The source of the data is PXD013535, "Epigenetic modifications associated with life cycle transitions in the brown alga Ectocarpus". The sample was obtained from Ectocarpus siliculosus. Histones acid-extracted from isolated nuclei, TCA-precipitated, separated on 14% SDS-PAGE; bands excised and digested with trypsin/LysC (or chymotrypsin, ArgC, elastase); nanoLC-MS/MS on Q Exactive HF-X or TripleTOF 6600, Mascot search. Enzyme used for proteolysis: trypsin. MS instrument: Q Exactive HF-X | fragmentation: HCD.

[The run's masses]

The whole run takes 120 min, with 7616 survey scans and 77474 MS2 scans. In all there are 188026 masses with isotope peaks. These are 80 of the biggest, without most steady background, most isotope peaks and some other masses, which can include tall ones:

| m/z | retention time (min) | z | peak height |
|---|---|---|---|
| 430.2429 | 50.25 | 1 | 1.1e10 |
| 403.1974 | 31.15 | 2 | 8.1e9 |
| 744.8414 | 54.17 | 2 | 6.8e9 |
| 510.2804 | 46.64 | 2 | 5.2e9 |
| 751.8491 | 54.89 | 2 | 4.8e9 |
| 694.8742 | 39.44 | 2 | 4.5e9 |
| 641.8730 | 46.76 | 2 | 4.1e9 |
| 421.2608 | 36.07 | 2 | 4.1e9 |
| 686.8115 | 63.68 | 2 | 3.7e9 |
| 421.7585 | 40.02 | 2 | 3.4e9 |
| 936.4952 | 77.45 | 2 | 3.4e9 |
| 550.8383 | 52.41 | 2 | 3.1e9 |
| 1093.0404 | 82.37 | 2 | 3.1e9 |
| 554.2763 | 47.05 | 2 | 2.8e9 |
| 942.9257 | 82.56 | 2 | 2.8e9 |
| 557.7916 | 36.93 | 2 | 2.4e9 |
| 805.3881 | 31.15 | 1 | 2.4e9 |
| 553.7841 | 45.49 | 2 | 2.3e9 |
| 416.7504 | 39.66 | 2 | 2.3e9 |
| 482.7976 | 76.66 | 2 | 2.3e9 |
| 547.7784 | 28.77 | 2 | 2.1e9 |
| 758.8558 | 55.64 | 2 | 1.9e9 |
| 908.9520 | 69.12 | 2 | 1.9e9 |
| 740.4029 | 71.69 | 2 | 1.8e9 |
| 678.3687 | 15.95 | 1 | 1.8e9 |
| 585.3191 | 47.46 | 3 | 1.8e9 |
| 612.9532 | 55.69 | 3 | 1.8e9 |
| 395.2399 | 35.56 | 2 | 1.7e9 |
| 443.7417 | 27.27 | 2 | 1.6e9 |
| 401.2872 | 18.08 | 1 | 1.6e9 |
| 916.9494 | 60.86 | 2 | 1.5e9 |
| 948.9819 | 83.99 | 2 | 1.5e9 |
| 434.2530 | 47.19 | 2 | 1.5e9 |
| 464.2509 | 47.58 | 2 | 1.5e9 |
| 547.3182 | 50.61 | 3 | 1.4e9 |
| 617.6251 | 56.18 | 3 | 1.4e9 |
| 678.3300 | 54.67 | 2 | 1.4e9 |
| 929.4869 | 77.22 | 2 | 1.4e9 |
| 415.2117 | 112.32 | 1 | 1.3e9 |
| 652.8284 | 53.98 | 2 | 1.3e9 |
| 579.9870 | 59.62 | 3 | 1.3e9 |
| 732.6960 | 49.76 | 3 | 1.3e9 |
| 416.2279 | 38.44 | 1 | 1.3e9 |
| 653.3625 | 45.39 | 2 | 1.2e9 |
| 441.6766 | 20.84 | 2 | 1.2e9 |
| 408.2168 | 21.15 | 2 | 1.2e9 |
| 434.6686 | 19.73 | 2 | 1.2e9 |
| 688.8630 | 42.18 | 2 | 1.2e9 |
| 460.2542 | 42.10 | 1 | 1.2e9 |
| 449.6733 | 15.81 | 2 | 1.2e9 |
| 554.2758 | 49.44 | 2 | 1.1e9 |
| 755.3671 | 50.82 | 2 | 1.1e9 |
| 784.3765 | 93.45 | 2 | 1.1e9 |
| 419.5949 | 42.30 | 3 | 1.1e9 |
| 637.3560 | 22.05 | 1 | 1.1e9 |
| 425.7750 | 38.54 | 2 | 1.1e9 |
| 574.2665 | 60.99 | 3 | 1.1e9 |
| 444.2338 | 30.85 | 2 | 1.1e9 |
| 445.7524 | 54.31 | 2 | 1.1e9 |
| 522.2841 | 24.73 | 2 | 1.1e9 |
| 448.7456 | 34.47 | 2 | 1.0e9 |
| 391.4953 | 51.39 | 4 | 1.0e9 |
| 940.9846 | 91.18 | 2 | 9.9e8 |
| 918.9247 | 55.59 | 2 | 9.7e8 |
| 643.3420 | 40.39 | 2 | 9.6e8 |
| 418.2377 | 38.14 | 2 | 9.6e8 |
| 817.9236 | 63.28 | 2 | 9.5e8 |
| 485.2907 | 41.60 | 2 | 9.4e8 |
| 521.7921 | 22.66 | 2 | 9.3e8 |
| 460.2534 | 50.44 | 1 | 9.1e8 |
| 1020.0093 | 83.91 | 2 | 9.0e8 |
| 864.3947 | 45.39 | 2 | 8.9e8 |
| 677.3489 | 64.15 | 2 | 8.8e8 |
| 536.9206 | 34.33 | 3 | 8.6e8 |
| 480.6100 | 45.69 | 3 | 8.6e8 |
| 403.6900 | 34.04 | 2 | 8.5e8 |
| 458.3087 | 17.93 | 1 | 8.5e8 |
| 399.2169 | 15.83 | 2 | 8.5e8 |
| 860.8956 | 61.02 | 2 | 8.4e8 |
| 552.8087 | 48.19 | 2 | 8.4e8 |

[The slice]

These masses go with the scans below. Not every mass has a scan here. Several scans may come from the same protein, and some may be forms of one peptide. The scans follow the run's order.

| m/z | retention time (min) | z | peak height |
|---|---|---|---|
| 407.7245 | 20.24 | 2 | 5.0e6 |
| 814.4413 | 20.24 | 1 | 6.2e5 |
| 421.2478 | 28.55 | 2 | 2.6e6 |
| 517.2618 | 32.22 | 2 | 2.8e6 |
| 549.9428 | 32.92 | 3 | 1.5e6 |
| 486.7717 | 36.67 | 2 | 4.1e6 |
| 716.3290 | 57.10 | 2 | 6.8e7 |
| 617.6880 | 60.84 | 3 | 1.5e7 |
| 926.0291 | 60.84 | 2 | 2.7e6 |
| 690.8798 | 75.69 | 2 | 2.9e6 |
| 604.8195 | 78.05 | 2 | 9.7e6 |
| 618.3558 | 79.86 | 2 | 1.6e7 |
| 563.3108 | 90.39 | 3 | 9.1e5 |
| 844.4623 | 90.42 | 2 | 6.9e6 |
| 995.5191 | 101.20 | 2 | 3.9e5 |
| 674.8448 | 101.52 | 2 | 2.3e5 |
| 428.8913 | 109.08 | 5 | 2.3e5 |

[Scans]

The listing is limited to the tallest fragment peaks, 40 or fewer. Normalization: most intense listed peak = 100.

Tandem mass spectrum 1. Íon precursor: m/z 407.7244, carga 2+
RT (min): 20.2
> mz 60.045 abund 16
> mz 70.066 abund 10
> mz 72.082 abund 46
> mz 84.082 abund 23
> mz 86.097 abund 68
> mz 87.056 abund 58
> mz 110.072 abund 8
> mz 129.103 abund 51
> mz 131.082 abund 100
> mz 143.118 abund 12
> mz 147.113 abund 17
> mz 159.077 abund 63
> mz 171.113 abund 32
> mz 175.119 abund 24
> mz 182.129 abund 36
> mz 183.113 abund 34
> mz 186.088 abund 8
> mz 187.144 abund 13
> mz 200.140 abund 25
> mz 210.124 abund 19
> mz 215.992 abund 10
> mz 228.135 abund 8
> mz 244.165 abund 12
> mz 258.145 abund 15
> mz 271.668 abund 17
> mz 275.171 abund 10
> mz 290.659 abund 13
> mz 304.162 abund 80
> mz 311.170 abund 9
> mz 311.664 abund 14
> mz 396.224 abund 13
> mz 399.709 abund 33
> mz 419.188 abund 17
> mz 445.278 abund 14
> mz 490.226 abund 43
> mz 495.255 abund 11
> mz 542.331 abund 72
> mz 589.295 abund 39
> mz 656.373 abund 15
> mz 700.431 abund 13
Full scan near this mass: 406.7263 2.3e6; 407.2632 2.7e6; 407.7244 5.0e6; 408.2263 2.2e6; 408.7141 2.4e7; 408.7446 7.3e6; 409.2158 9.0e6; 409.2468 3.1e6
Fragment ions: 147.113 = y1, 275.171 = y2, 445.278 = y4, 542.331 = y5, 271.668 = y5(2+), 656.373 = y6, 159.077 = b2, 129.103 = y1-H2O, 258.145 = y2-NH3, 60.045 = a1, 131.082 = a2, 396.224 = internal-PGLQ, 70.066 = imm(P), 84.082 = imm(K-NH3), 86.097 = imm(L/I), 87.056 = imm(N)
Putative peptide: SANPGLQK
Posterior probability: 99%
Could also be: none
Protein: Nitrite transporter NAR1 (NAR1:2, D8LSE1)

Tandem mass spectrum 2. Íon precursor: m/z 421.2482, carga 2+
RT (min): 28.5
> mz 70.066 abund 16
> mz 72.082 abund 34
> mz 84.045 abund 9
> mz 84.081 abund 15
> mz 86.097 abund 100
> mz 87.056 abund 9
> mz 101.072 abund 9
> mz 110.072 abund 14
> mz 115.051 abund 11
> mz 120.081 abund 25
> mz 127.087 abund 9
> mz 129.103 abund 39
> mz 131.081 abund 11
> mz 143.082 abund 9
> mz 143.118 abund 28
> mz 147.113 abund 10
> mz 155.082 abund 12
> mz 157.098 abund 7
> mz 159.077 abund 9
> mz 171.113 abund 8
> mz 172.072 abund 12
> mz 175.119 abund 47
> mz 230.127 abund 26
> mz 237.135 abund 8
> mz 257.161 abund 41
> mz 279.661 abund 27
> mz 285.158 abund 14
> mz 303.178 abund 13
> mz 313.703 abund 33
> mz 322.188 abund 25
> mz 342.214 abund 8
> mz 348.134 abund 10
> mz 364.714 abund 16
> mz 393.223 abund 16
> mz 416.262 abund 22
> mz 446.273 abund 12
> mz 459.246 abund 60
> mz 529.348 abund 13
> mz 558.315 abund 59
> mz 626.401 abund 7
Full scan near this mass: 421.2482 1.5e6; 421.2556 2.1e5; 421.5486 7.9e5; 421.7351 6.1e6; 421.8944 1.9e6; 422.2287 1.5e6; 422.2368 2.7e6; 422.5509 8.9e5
Fragment ions: 175.119 = y1, 303.178 = y2, 416.262 = y3, 529.348 = y4, 626.401 = y5, 313.703 = y5(2+), 342.214 = y6(2+), 159.077 = b2, 131.081 = a2, 70.066 = imm(P), 84.045 = imm(Q-NH3), 86.097 = imm(L/I), 101.072 = imm(Q)
Putative peptide: ASGPLIQR
Posterior probability: 99%
Could also be: none
Protein: Uncharacterized protein (Esi_0046_0026, D7G1U0)
Probably mixed in: GGGIVHFR (2+, m/z 421.74): 115.051 = b2, 172.072 = b3, 285.158 = b4, 322.188 = y2, 459.246 = y3, 558.315 = y4

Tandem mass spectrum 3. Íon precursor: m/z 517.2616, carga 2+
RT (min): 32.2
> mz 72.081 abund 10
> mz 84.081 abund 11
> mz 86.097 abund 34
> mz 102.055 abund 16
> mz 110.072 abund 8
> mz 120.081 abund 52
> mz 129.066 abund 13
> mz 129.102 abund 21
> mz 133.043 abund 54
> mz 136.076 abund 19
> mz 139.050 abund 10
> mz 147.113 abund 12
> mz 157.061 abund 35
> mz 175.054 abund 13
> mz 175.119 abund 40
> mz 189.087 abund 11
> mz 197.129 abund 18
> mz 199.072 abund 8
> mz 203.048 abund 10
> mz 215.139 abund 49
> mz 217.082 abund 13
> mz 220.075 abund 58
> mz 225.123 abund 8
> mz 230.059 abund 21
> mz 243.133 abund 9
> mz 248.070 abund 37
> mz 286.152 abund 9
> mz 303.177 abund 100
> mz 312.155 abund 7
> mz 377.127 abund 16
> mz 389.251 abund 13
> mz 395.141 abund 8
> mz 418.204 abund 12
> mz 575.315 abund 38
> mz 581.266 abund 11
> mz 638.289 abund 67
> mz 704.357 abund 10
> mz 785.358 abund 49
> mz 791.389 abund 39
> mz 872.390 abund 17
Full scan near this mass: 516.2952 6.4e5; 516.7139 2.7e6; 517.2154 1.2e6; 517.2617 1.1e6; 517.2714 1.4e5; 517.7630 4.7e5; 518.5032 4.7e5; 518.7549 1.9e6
Fragment ions: 175.119 = y1, 389.251 = y3, 575.315 = y5, 704.357 = y6, 791.389 = y7, 243.133 = b2, 225.123 = b2-H2O, 312.155 = b3-H2O, 102.055 = a1, 215.139 = a2, 86.097 = imm(L/I)
Putative peptide: ELSEGETLR
Posterior probability: 90%
Could also be: none
Protein: Uncharacterized protein (Esi_0046_0026, D7G1U0)
Probably mixed in: C[Carbamidomethyl]SFGYDQR (2+, m/z 516.71): 248.070 = b2, 303.177 = y2, 395.141 = b3, 418.204 = y3, 581.266 = y4, 638.289 = y5, 785.358 = y6, 872.390 = y7

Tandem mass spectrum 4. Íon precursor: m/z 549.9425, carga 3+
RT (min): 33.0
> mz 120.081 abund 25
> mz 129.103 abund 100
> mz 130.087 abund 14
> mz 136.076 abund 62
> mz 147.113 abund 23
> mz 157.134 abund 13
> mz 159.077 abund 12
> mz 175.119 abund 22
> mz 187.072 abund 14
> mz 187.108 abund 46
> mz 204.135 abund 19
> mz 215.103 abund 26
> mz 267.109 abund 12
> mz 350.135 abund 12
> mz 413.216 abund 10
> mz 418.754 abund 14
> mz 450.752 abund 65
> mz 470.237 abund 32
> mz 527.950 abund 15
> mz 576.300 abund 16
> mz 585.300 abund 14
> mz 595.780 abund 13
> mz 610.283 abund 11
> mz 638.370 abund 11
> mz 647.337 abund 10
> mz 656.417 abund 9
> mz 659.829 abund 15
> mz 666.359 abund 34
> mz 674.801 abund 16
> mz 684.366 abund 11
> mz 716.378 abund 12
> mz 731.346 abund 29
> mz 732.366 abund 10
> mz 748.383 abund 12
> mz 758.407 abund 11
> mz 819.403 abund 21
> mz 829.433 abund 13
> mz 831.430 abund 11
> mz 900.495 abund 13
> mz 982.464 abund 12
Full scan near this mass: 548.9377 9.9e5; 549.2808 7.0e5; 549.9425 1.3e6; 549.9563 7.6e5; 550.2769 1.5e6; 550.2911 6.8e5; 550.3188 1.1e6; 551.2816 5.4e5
Fragment ions: 147.113 = y1, 413.216 = y3, 585.300 = y5, 732.366 = y6, 819.403 = y7, 982.464 = y8, 470.237 = b4, 666.359 = b6, 129.103 = y1-H2O, 130.087 = y1-NH3, 120.081 = imm(F), 136.076 = imm(Y)
Putative peptide: RPESPVYSFTAHEK
Posterior probability: 99%
Could also be: none
Protein: Uncharacterized protein (Esi_0070_0068, D8LS73)

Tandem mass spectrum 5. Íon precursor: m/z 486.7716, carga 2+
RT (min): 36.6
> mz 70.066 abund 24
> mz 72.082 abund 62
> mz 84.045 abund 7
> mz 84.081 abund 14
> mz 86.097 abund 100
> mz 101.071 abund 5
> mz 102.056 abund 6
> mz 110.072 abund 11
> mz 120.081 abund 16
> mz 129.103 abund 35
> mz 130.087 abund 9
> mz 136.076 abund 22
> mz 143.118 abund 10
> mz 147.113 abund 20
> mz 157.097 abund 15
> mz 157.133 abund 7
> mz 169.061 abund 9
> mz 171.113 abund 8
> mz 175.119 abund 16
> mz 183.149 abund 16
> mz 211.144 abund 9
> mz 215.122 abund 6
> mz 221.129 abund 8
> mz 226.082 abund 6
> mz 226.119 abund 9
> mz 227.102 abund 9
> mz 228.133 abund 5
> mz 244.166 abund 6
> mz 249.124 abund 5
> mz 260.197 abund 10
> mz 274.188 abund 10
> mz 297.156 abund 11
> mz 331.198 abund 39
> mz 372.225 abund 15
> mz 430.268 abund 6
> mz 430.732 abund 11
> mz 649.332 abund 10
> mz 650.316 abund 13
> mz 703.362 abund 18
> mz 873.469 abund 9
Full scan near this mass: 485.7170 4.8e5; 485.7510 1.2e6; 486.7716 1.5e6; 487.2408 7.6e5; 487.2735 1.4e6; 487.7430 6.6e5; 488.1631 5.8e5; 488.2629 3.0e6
Fragment ions: 147.113 = y1, 331.198 = y3, 430.268 = y4, 703.362 = y7, 873.469 = y9, 157.097 = b2, 130.087 = y1-NH3, 129.103 = a2, 143.118 = internal-GL-CO, 171.113 = internal-GL, 228.133 = internal-GLG, 70.066 = imm(P), 72.082 = imm(V), 84.081 = imm(K-NH3), 86.097 = imm(L/I)
Putative peptide: VGLGTDVPSK
Posterior probability: 99%
Could also be: none
Protein: Uncharacterized protein (Esi_0046_0026, D7G1U0)

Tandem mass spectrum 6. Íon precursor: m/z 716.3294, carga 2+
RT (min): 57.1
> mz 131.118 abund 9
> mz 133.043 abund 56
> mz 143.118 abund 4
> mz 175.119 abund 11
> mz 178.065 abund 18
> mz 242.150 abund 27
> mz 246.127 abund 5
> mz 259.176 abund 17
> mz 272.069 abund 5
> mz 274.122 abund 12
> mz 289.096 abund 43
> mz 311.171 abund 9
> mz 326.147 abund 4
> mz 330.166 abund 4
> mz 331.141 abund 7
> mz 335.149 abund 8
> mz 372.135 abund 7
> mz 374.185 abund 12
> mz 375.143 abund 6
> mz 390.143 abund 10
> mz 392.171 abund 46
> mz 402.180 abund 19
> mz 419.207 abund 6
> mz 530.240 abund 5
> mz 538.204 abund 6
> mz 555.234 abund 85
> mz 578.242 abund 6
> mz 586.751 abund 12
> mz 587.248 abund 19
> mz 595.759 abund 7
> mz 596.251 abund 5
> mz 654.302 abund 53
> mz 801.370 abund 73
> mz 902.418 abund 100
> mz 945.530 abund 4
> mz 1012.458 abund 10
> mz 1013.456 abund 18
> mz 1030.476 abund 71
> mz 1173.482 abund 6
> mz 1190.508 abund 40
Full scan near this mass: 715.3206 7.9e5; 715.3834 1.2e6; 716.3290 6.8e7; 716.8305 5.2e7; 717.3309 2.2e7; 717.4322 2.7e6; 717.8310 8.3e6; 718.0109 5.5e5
Fragment ions: none made
Putative peptide: no confident match

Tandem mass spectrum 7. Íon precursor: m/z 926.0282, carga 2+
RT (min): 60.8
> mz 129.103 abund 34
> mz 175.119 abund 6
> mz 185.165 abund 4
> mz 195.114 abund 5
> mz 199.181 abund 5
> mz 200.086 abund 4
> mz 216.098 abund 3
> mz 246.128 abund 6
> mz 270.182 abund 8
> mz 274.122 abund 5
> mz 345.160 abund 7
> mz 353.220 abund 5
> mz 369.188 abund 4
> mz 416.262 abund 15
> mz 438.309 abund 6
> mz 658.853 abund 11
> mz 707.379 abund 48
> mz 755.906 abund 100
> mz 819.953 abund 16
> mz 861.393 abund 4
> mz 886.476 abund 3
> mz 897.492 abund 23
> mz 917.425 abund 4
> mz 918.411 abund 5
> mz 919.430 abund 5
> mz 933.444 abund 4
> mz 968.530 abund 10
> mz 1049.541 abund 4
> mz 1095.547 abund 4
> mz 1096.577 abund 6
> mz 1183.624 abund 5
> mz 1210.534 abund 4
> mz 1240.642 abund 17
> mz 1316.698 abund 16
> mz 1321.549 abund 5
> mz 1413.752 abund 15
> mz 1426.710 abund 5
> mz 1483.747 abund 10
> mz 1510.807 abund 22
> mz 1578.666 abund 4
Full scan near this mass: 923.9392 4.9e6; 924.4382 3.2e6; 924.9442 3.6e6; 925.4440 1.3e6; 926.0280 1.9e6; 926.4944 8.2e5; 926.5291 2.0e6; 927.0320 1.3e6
Fragment ions: 175.119 = y1, 416.262 = y4, 886.476 = y9, 1049.541 = y10, 1316.698 = y13, 658.853 = y13(2+), 1413.752 = y14, 707.379 = y14(2+), 1510.807 = y15, 755.906 = y15(2+), 819.953 = y16(2+), 438.309 = b4, 185.165 = a2, 195.114 = internal-PP
Putative peptide: LVKPPPGLYANAVDLGAR
Posterior probability: 90%
Could also be: none
Protein: Nitrite transporter NAR1 (NAR1:2, D8LSE1)

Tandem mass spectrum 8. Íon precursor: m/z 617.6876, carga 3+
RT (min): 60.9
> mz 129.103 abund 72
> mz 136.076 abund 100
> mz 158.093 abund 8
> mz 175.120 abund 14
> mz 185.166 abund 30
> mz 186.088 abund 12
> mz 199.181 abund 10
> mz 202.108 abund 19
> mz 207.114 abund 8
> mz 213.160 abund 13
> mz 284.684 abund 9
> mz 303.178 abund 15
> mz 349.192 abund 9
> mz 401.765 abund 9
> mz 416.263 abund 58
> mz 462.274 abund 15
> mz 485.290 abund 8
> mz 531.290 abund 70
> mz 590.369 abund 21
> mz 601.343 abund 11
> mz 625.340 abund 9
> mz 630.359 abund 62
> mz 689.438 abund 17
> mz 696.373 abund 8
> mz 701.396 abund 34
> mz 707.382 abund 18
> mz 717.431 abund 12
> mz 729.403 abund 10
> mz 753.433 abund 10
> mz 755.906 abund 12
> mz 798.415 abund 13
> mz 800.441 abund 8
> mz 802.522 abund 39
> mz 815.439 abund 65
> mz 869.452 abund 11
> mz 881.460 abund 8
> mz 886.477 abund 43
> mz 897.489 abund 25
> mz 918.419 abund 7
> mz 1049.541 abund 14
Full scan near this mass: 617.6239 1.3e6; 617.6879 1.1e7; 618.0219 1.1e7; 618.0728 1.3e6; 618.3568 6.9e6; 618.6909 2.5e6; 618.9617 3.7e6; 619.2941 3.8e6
The same neutral mass as scan 7, in a different charge state and at about the same time. Shared peaks include scan 7's y1, y4, y9, y10, y14(2+) and y15(2+).
Fragment ions: 175.120 = y1, 303.178 = y3, 416.263 = y4, 531.290 = y5, 630.359 = y6, 701.396 = y7, 815.439 = y8, 886.477 = y9, 1049.541 = y10, 707.382 = y14(2+), 755.906 = y15(2+), 213.160 = b2, 689.438 = b7, 802.522 = b8, 401.765 = b8(2+), 158.093 = y1-NH3, 798.415 = y8-NH3, 869.452 = y9-NH3, 185.166 = a2, 186.088 = internal-AN, 462.274 = internal-PPPGL, 625.340 = internal-PPPGLY, 136.076 = imm(Y)
Putative peptide: LVKPPPGLYANAVDLGAR
Posterior probability: 99%
Could also be: none
Protein: Nitrite transporter NAR1 (NAR1:2, D8LSE1)

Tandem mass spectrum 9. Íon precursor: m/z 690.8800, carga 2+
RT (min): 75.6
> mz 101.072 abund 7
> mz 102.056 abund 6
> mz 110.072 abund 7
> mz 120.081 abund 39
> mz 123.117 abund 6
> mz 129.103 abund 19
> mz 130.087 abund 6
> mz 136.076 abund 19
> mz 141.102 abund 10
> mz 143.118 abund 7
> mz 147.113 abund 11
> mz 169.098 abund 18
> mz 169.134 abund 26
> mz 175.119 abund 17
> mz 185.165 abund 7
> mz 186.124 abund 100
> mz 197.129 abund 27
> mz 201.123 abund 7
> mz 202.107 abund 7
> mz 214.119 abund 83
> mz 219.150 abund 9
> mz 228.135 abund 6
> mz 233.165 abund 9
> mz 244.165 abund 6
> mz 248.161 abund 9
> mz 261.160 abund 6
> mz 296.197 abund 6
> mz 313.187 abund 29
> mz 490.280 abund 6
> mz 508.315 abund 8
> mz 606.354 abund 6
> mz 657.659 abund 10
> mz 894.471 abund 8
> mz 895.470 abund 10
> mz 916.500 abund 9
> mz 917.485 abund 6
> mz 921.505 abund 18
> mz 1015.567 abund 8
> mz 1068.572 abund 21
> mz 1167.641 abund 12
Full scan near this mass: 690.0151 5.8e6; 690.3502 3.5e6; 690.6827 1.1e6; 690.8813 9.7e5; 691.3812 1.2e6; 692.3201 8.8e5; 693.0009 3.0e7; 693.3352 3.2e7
Fragment ions: 147.113 = y1, 248.161 = y2, 508.315 = y4, 921.505 = y9, 1068.572 = y10, 1167.641 = y11, 214.119 = b2, 313.187 = b3, 129.103 = y1-H2O, 130.087 = y1-NH3, 186.124 = a2, 233.165 = internal-LF-CO, 261.160 = internal-LF, 102.056 = imm(E), 120.081 = imm(F)
Putative peptide: NVVFGGEGLFITK
Posterior probability: 99%
Could also be: none
Protein: Uncharacterized protein (Esi_0046_0026, D7G1U0)

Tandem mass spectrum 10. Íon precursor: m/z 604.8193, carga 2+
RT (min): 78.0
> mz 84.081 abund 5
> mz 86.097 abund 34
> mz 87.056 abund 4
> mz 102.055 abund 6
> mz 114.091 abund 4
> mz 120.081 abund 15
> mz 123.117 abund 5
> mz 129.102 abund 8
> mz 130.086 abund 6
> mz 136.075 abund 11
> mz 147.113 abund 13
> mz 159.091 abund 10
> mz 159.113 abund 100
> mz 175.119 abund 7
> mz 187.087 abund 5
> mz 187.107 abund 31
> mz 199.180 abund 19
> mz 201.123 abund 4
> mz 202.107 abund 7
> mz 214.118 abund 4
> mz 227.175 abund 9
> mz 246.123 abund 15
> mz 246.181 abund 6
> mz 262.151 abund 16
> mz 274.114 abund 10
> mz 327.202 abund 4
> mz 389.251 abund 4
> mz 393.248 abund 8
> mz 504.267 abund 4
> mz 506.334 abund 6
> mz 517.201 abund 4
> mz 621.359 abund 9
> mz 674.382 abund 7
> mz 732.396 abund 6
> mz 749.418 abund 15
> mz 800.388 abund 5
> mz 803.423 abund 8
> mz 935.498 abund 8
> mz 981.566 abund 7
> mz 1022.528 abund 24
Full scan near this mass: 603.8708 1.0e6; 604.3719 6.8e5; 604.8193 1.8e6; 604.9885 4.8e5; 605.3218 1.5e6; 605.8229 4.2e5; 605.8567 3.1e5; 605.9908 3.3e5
Fragment ions: 147.113 = y1, 246.181 = y2, 393.248 = y3, 506.334 = y4, 621.359 = y5, 749.418 = y6, 935.498 = y7, 1022.528 = y8, 187.107 = b2, 129.102 = y1-H2O, 130.086 = y1-NH3, 732.396 = y6-NH3, 159.113 = a2, 517.201 = internal-SWQD, 84.081 = imm(K-NH3), 86.097 = imm(L/I), 120.081 = imm(F), 159.091 = imm(W)
Putative peptide: SVSWQDLFVK
Posterior probability: 99%
Could also be: none
Protein: Nitrite transporter NAR1 (NAR1:2, D8LSE1)

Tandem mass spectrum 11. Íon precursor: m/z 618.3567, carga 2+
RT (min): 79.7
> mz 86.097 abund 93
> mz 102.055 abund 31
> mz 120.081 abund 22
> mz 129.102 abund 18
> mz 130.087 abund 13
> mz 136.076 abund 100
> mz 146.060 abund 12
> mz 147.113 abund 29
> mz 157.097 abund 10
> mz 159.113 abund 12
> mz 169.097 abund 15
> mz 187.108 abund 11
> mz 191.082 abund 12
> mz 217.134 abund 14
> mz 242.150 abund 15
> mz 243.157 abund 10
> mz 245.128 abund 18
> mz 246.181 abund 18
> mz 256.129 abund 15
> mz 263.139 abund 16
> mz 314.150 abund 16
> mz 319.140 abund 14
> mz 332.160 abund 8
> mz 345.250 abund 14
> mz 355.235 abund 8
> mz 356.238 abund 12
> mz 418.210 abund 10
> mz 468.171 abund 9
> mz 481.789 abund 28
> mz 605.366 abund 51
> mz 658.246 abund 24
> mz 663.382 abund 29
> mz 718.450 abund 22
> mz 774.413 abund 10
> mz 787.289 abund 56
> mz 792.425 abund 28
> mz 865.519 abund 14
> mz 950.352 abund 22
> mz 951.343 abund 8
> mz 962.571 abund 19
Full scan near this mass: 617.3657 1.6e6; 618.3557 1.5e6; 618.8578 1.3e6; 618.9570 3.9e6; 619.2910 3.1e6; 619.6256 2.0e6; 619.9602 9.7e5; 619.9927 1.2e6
Fragment ions: 147.113 = y1, 605.366 = y5, 718.450 = y6, 865.519 = y7, 962.571 = y8, 481.789 = y8(2+), 187.108 = b2, 129.102 = y1-H2O, 130.087 = y1-NH3, 169.097 = b2-H2O, 256.129 = b3-H2O, 159.113 = a2, 314.150 = internal-SPF-H2O, 332.160 = internal-SPF, 86.097 = imm(L/I), 120.081 = imm(F)
Putative peptide: VSSPFLPTFLK
Posterior probability: 99%
Could also be: none
Protein: Nitrite transporter NAR1 (NAR1:2, D8LSE1)

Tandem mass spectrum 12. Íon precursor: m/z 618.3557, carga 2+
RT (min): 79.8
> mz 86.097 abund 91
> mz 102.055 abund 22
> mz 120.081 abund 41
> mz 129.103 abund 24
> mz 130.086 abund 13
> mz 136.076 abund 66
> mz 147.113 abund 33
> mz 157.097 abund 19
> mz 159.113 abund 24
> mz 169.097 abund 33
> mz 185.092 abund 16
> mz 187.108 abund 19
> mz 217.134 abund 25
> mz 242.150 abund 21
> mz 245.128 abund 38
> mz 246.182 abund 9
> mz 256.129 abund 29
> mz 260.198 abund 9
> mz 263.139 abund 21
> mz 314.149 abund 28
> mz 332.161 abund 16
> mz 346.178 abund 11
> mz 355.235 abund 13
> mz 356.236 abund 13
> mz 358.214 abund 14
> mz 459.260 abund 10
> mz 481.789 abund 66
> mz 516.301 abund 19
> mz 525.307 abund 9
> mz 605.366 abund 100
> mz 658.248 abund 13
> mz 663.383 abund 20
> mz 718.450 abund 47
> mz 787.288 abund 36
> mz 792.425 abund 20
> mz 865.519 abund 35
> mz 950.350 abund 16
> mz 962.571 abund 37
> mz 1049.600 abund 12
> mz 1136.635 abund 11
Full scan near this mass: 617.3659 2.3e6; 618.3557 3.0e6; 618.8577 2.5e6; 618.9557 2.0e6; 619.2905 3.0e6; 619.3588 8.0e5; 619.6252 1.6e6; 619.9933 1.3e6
Same precursor as scan 11 and at about the same time. Recurring here: that scan's b2, y1, y5, y6, y7, y8 and y8(2+).
Fragment ions: 147.113 = y1, 260.198 = y2, 605.366 = y5, 718.450 = y6, 865.519 = y7, 962.571 = y8, 481.789 = y8(2+), 1049.600 = y9, 525.307 = y9(2+), 1136.635 = y10, 187.108 = b2, 129.103 = y1-H2O, 130.086 = y1-NH3, 516.301 = y9-H2O(2+), 169.097 = b2-H2O, 256.129 = b3-H2O, 159.113 = a2, 157.097 = internal-SP-CO, 185.092 = internal-SP, 217.134 = internal-PF-CO, 245.128 = internal-PF, 314.149 = internal-SPF-H2O, 332.161 = internal-SPF, 346.178 = internal-PTF, 358.214 = internal-PFL, 459.260 = internal-FLPT, 86.097 = imm(L/I), 120.081 = imm(F)
Putative peptide: VSSPFLPTFLK
Posterior probability: 99%
Could also be: none
Protein: Nitrite transporter NAR1 (NAR1:2, D8LSE1)

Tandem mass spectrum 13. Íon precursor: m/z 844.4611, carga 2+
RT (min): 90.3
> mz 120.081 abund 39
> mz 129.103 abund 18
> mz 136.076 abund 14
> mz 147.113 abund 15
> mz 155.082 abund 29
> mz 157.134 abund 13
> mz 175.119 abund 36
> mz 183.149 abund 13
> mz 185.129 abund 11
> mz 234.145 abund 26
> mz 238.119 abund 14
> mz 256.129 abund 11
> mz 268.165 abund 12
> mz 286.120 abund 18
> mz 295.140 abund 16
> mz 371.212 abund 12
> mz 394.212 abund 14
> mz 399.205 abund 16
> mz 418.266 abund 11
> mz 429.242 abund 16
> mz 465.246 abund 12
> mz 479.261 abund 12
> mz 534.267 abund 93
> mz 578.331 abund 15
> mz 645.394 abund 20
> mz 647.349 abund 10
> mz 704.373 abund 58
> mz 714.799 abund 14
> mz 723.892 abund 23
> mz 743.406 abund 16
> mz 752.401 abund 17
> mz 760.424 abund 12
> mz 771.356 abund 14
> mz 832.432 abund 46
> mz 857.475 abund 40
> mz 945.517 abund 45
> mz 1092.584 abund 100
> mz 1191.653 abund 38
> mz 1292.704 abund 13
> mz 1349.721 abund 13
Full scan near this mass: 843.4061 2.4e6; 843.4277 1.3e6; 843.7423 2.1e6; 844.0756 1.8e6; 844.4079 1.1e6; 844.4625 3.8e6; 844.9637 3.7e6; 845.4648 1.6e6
Fragment ions: 175.119 = y1, 534.267 = y4, 647.349 = y5, 704.373 = y6, 832.432 = y7, 945.517 = y8, 1092.584 = y9, 1191.653 = y10, 1292.704 = y11, 1349.721 = y12, 723.892 = y13(2+), 752.401 = y14(2+), 185.129 = b2, 743.406 = b8, 479.261 = b6-H2O, 578.331 = b7-H2O, 157.134 = a2, 155.082 = internal-GP, 238.119 = internal-PGT-H2O, 256.129 = internal-PGT, 268.165 = internal-GLP, 120.081 = imm(F)
Putative peptide: LAGPGTVFLQGLPFDR
Posterior probability: 99%
Could also be: none
Protein: Uncharacterized protein (Esi_0046_0026, D7G1U0)

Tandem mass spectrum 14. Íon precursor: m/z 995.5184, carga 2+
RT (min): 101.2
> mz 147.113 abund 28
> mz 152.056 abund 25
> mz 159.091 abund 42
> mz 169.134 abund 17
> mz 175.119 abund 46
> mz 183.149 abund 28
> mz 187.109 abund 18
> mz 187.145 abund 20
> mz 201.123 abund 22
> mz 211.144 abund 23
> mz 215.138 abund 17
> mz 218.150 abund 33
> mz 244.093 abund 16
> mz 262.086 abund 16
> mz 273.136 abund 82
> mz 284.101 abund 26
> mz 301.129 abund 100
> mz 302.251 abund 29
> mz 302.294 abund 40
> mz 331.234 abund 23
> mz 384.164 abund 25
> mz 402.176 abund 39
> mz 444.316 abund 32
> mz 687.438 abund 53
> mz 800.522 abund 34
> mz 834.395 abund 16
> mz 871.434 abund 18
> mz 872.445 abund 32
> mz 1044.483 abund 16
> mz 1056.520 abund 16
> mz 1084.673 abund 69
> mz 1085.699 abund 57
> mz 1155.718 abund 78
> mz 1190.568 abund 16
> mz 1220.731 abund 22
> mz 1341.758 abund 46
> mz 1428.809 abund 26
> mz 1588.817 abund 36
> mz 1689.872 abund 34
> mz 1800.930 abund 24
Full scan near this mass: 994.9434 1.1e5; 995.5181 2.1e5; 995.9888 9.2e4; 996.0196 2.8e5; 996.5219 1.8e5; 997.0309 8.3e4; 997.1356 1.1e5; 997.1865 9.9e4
Fragment ions: 147.113 = y1, 218.150 = y2, 331.234 = y3, 444.316 = y4, 687.438 = y7, 800.522 = y8, 1084.673 = y11, 1155.718 = y12, 1428.809 = y14, 301.129 = b2, 402.176 = b3, 201.123 = y2-NH3, 284.101 = b2-NH3, 384.164 = b3-H2O, 273.136 = a2, 187.109 = internal-SV, 262.086 = internal-TC[Carbamidomethyl], 159.091 = imm(W)
Putative peptide: NWTC[Carbamidomethyl]SWAGNLLGSVLLAK
Posterior probability: 99%
Could also be: none
Protein: Nitrite transporter NAR1 (NAR1:2, D8LSE1)

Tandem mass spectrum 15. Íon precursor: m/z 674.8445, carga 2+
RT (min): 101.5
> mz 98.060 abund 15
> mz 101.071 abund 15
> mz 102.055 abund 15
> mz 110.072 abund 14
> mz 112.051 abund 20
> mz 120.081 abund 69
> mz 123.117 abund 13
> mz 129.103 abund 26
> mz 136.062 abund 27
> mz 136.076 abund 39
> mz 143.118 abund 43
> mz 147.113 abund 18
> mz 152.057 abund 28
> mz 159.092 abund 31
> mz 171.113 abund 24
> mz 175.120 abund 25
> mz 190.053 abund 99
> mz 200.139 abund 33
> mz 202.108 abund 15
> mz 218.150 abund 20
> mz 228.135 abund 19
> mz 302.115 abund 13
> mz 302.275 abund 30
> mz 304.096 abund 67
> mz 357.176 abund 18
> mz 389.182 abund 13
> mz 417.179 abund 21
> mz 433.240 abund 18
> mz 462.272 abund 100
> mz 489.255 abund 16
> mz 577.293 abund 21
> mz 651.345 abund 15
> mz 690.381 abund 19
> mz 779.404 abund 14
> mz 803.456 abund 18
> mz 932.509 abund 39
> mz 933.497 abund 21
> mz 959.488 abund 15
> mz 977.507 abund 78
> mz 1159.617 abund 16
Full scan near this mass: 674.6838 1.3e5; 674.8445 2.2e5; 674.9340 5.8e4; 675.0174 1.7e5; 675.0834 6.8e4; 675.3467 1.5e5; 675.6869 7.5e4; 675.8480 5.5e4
Fragment ions: 147.113 = y1, 218.150 = y2, 462.272 = y4, 577.293 = y5, 690.381 = y6, 803.456 = y7, 932.509 = y8, 1159.617 = y10, 190.053 = b1, 304.096 = b2, 417.179 = b3, 129.103 = y1-H2O, 200.139 = y2-H2O, 389.182 = a3, 228.135 = internal-NL, 357.176 = internal-NLE, 102.055 = imm(E), 120.081 = imm(F)
Putative peptide: [Acetyl]-M[Oxidation]NLELLDPFAK
Posterior probability: 99%
Could also be: none
Protein: Retinoblastoma binding protein 5 (Esi_0042_0126, D7G0T3)

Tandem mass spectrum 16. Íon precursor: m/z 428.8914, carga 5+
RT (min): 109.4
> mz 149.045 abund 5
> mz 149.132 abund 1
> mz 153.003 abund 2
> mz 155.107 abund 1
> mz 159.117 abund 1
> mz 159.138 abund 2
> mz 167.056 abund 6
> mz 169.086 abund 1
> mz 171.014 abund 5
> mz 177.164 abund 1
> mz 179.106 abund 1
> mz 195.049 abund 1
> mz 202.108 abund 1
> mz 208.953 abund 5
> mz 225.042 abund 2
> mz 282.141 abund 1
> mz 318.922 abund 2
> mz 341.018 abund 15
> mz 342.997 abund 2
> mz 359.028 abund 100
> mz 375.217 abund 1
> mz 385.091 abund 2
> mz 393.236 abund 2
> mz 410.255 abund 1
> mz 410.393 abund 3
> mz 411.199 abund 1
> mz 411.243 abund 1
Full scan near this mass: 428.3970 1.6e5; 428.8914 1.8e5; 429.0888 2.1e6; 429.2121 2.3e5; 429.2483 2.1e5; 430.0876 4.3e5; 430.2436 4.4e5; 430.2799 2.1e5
Fragment ions: none made
Putative peptide: none found

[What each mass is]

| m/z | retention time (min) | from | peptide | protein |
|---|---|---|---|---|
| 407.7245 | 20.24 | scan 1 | SANPGLQK | NAR1:2 |
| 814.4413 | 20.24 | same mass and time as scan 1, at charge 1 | SANPGLQK | NAR1:2 |
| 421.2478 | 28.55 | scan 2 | ASGPLIQR | Uncharacterized protein (D7G1U0) |
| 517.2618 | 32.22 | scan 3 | ELSEGETLR | Uncharacterized protein (D7G1U0) |
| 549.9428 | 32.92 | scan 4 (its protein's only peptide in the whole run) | RPESPVYSFTAHEK | Uncharacterized protein (D8LS73) (rests on one peptide) |
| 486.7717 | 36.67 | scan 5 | VGLGTDVPSK | Uncharacterized protein (D7G1U0) |
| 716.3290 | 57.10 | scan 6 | unlabelled | - |
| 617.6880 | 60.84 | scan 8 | LVKPPPGLYANAVDLGAR | NAR1:2 |
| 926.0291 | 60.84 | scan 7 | LVKPPPGLYANAVDLGAR | NAR1:2 |
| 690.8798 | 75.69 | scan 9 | NVVFGGEGLFITK | Uncharacterized protein (D7G1U0) |
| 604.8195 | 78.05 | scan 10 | SVSWQDLFVK | NAR1:2 |
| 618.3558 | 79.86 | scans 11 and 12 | VSSPFLPTFLK | NAR1:2 |
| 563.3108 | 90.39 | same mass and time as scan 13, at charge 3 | LAGPGTVFLQGLPFDR | Uncharacterized protein (D7G1U0) |
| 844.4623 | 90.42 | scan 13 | LAGPGTVFLQGLPFDR | Uncharacterized protein (D7G1U0) |
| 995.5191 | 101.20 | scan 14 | NWTC[Carbamidomethyl]SWAGNLLGSVLLAK | NAR1:2 |
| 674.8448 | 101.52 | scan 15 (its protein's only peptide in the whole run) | [Acetyl]-M[Oxidation]NLELLDPFAK | Retinoblastoma binding protein 5 (D7G0T3) (rests on one peptide) |
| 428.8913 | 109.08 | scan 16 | unlabelled | - |

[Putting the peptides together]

- Scans 1, 7, 8, 10, 11, 12 and 14: 5 peptides of Nitrite transporter NAR1 (NAR1:2, D8LSE1). These scans cover residues 70-87, 126-133, 180-197, 219-229 and 290-299 of its 329 residues.
- Scans 2, 3, 5, 9 and 13: 5 peptides of Uncharacterized protein (Esi_0046_0026, D7G1U0). These scans cover residues 75-84, 145-161 and 186-214 of its 403 residues.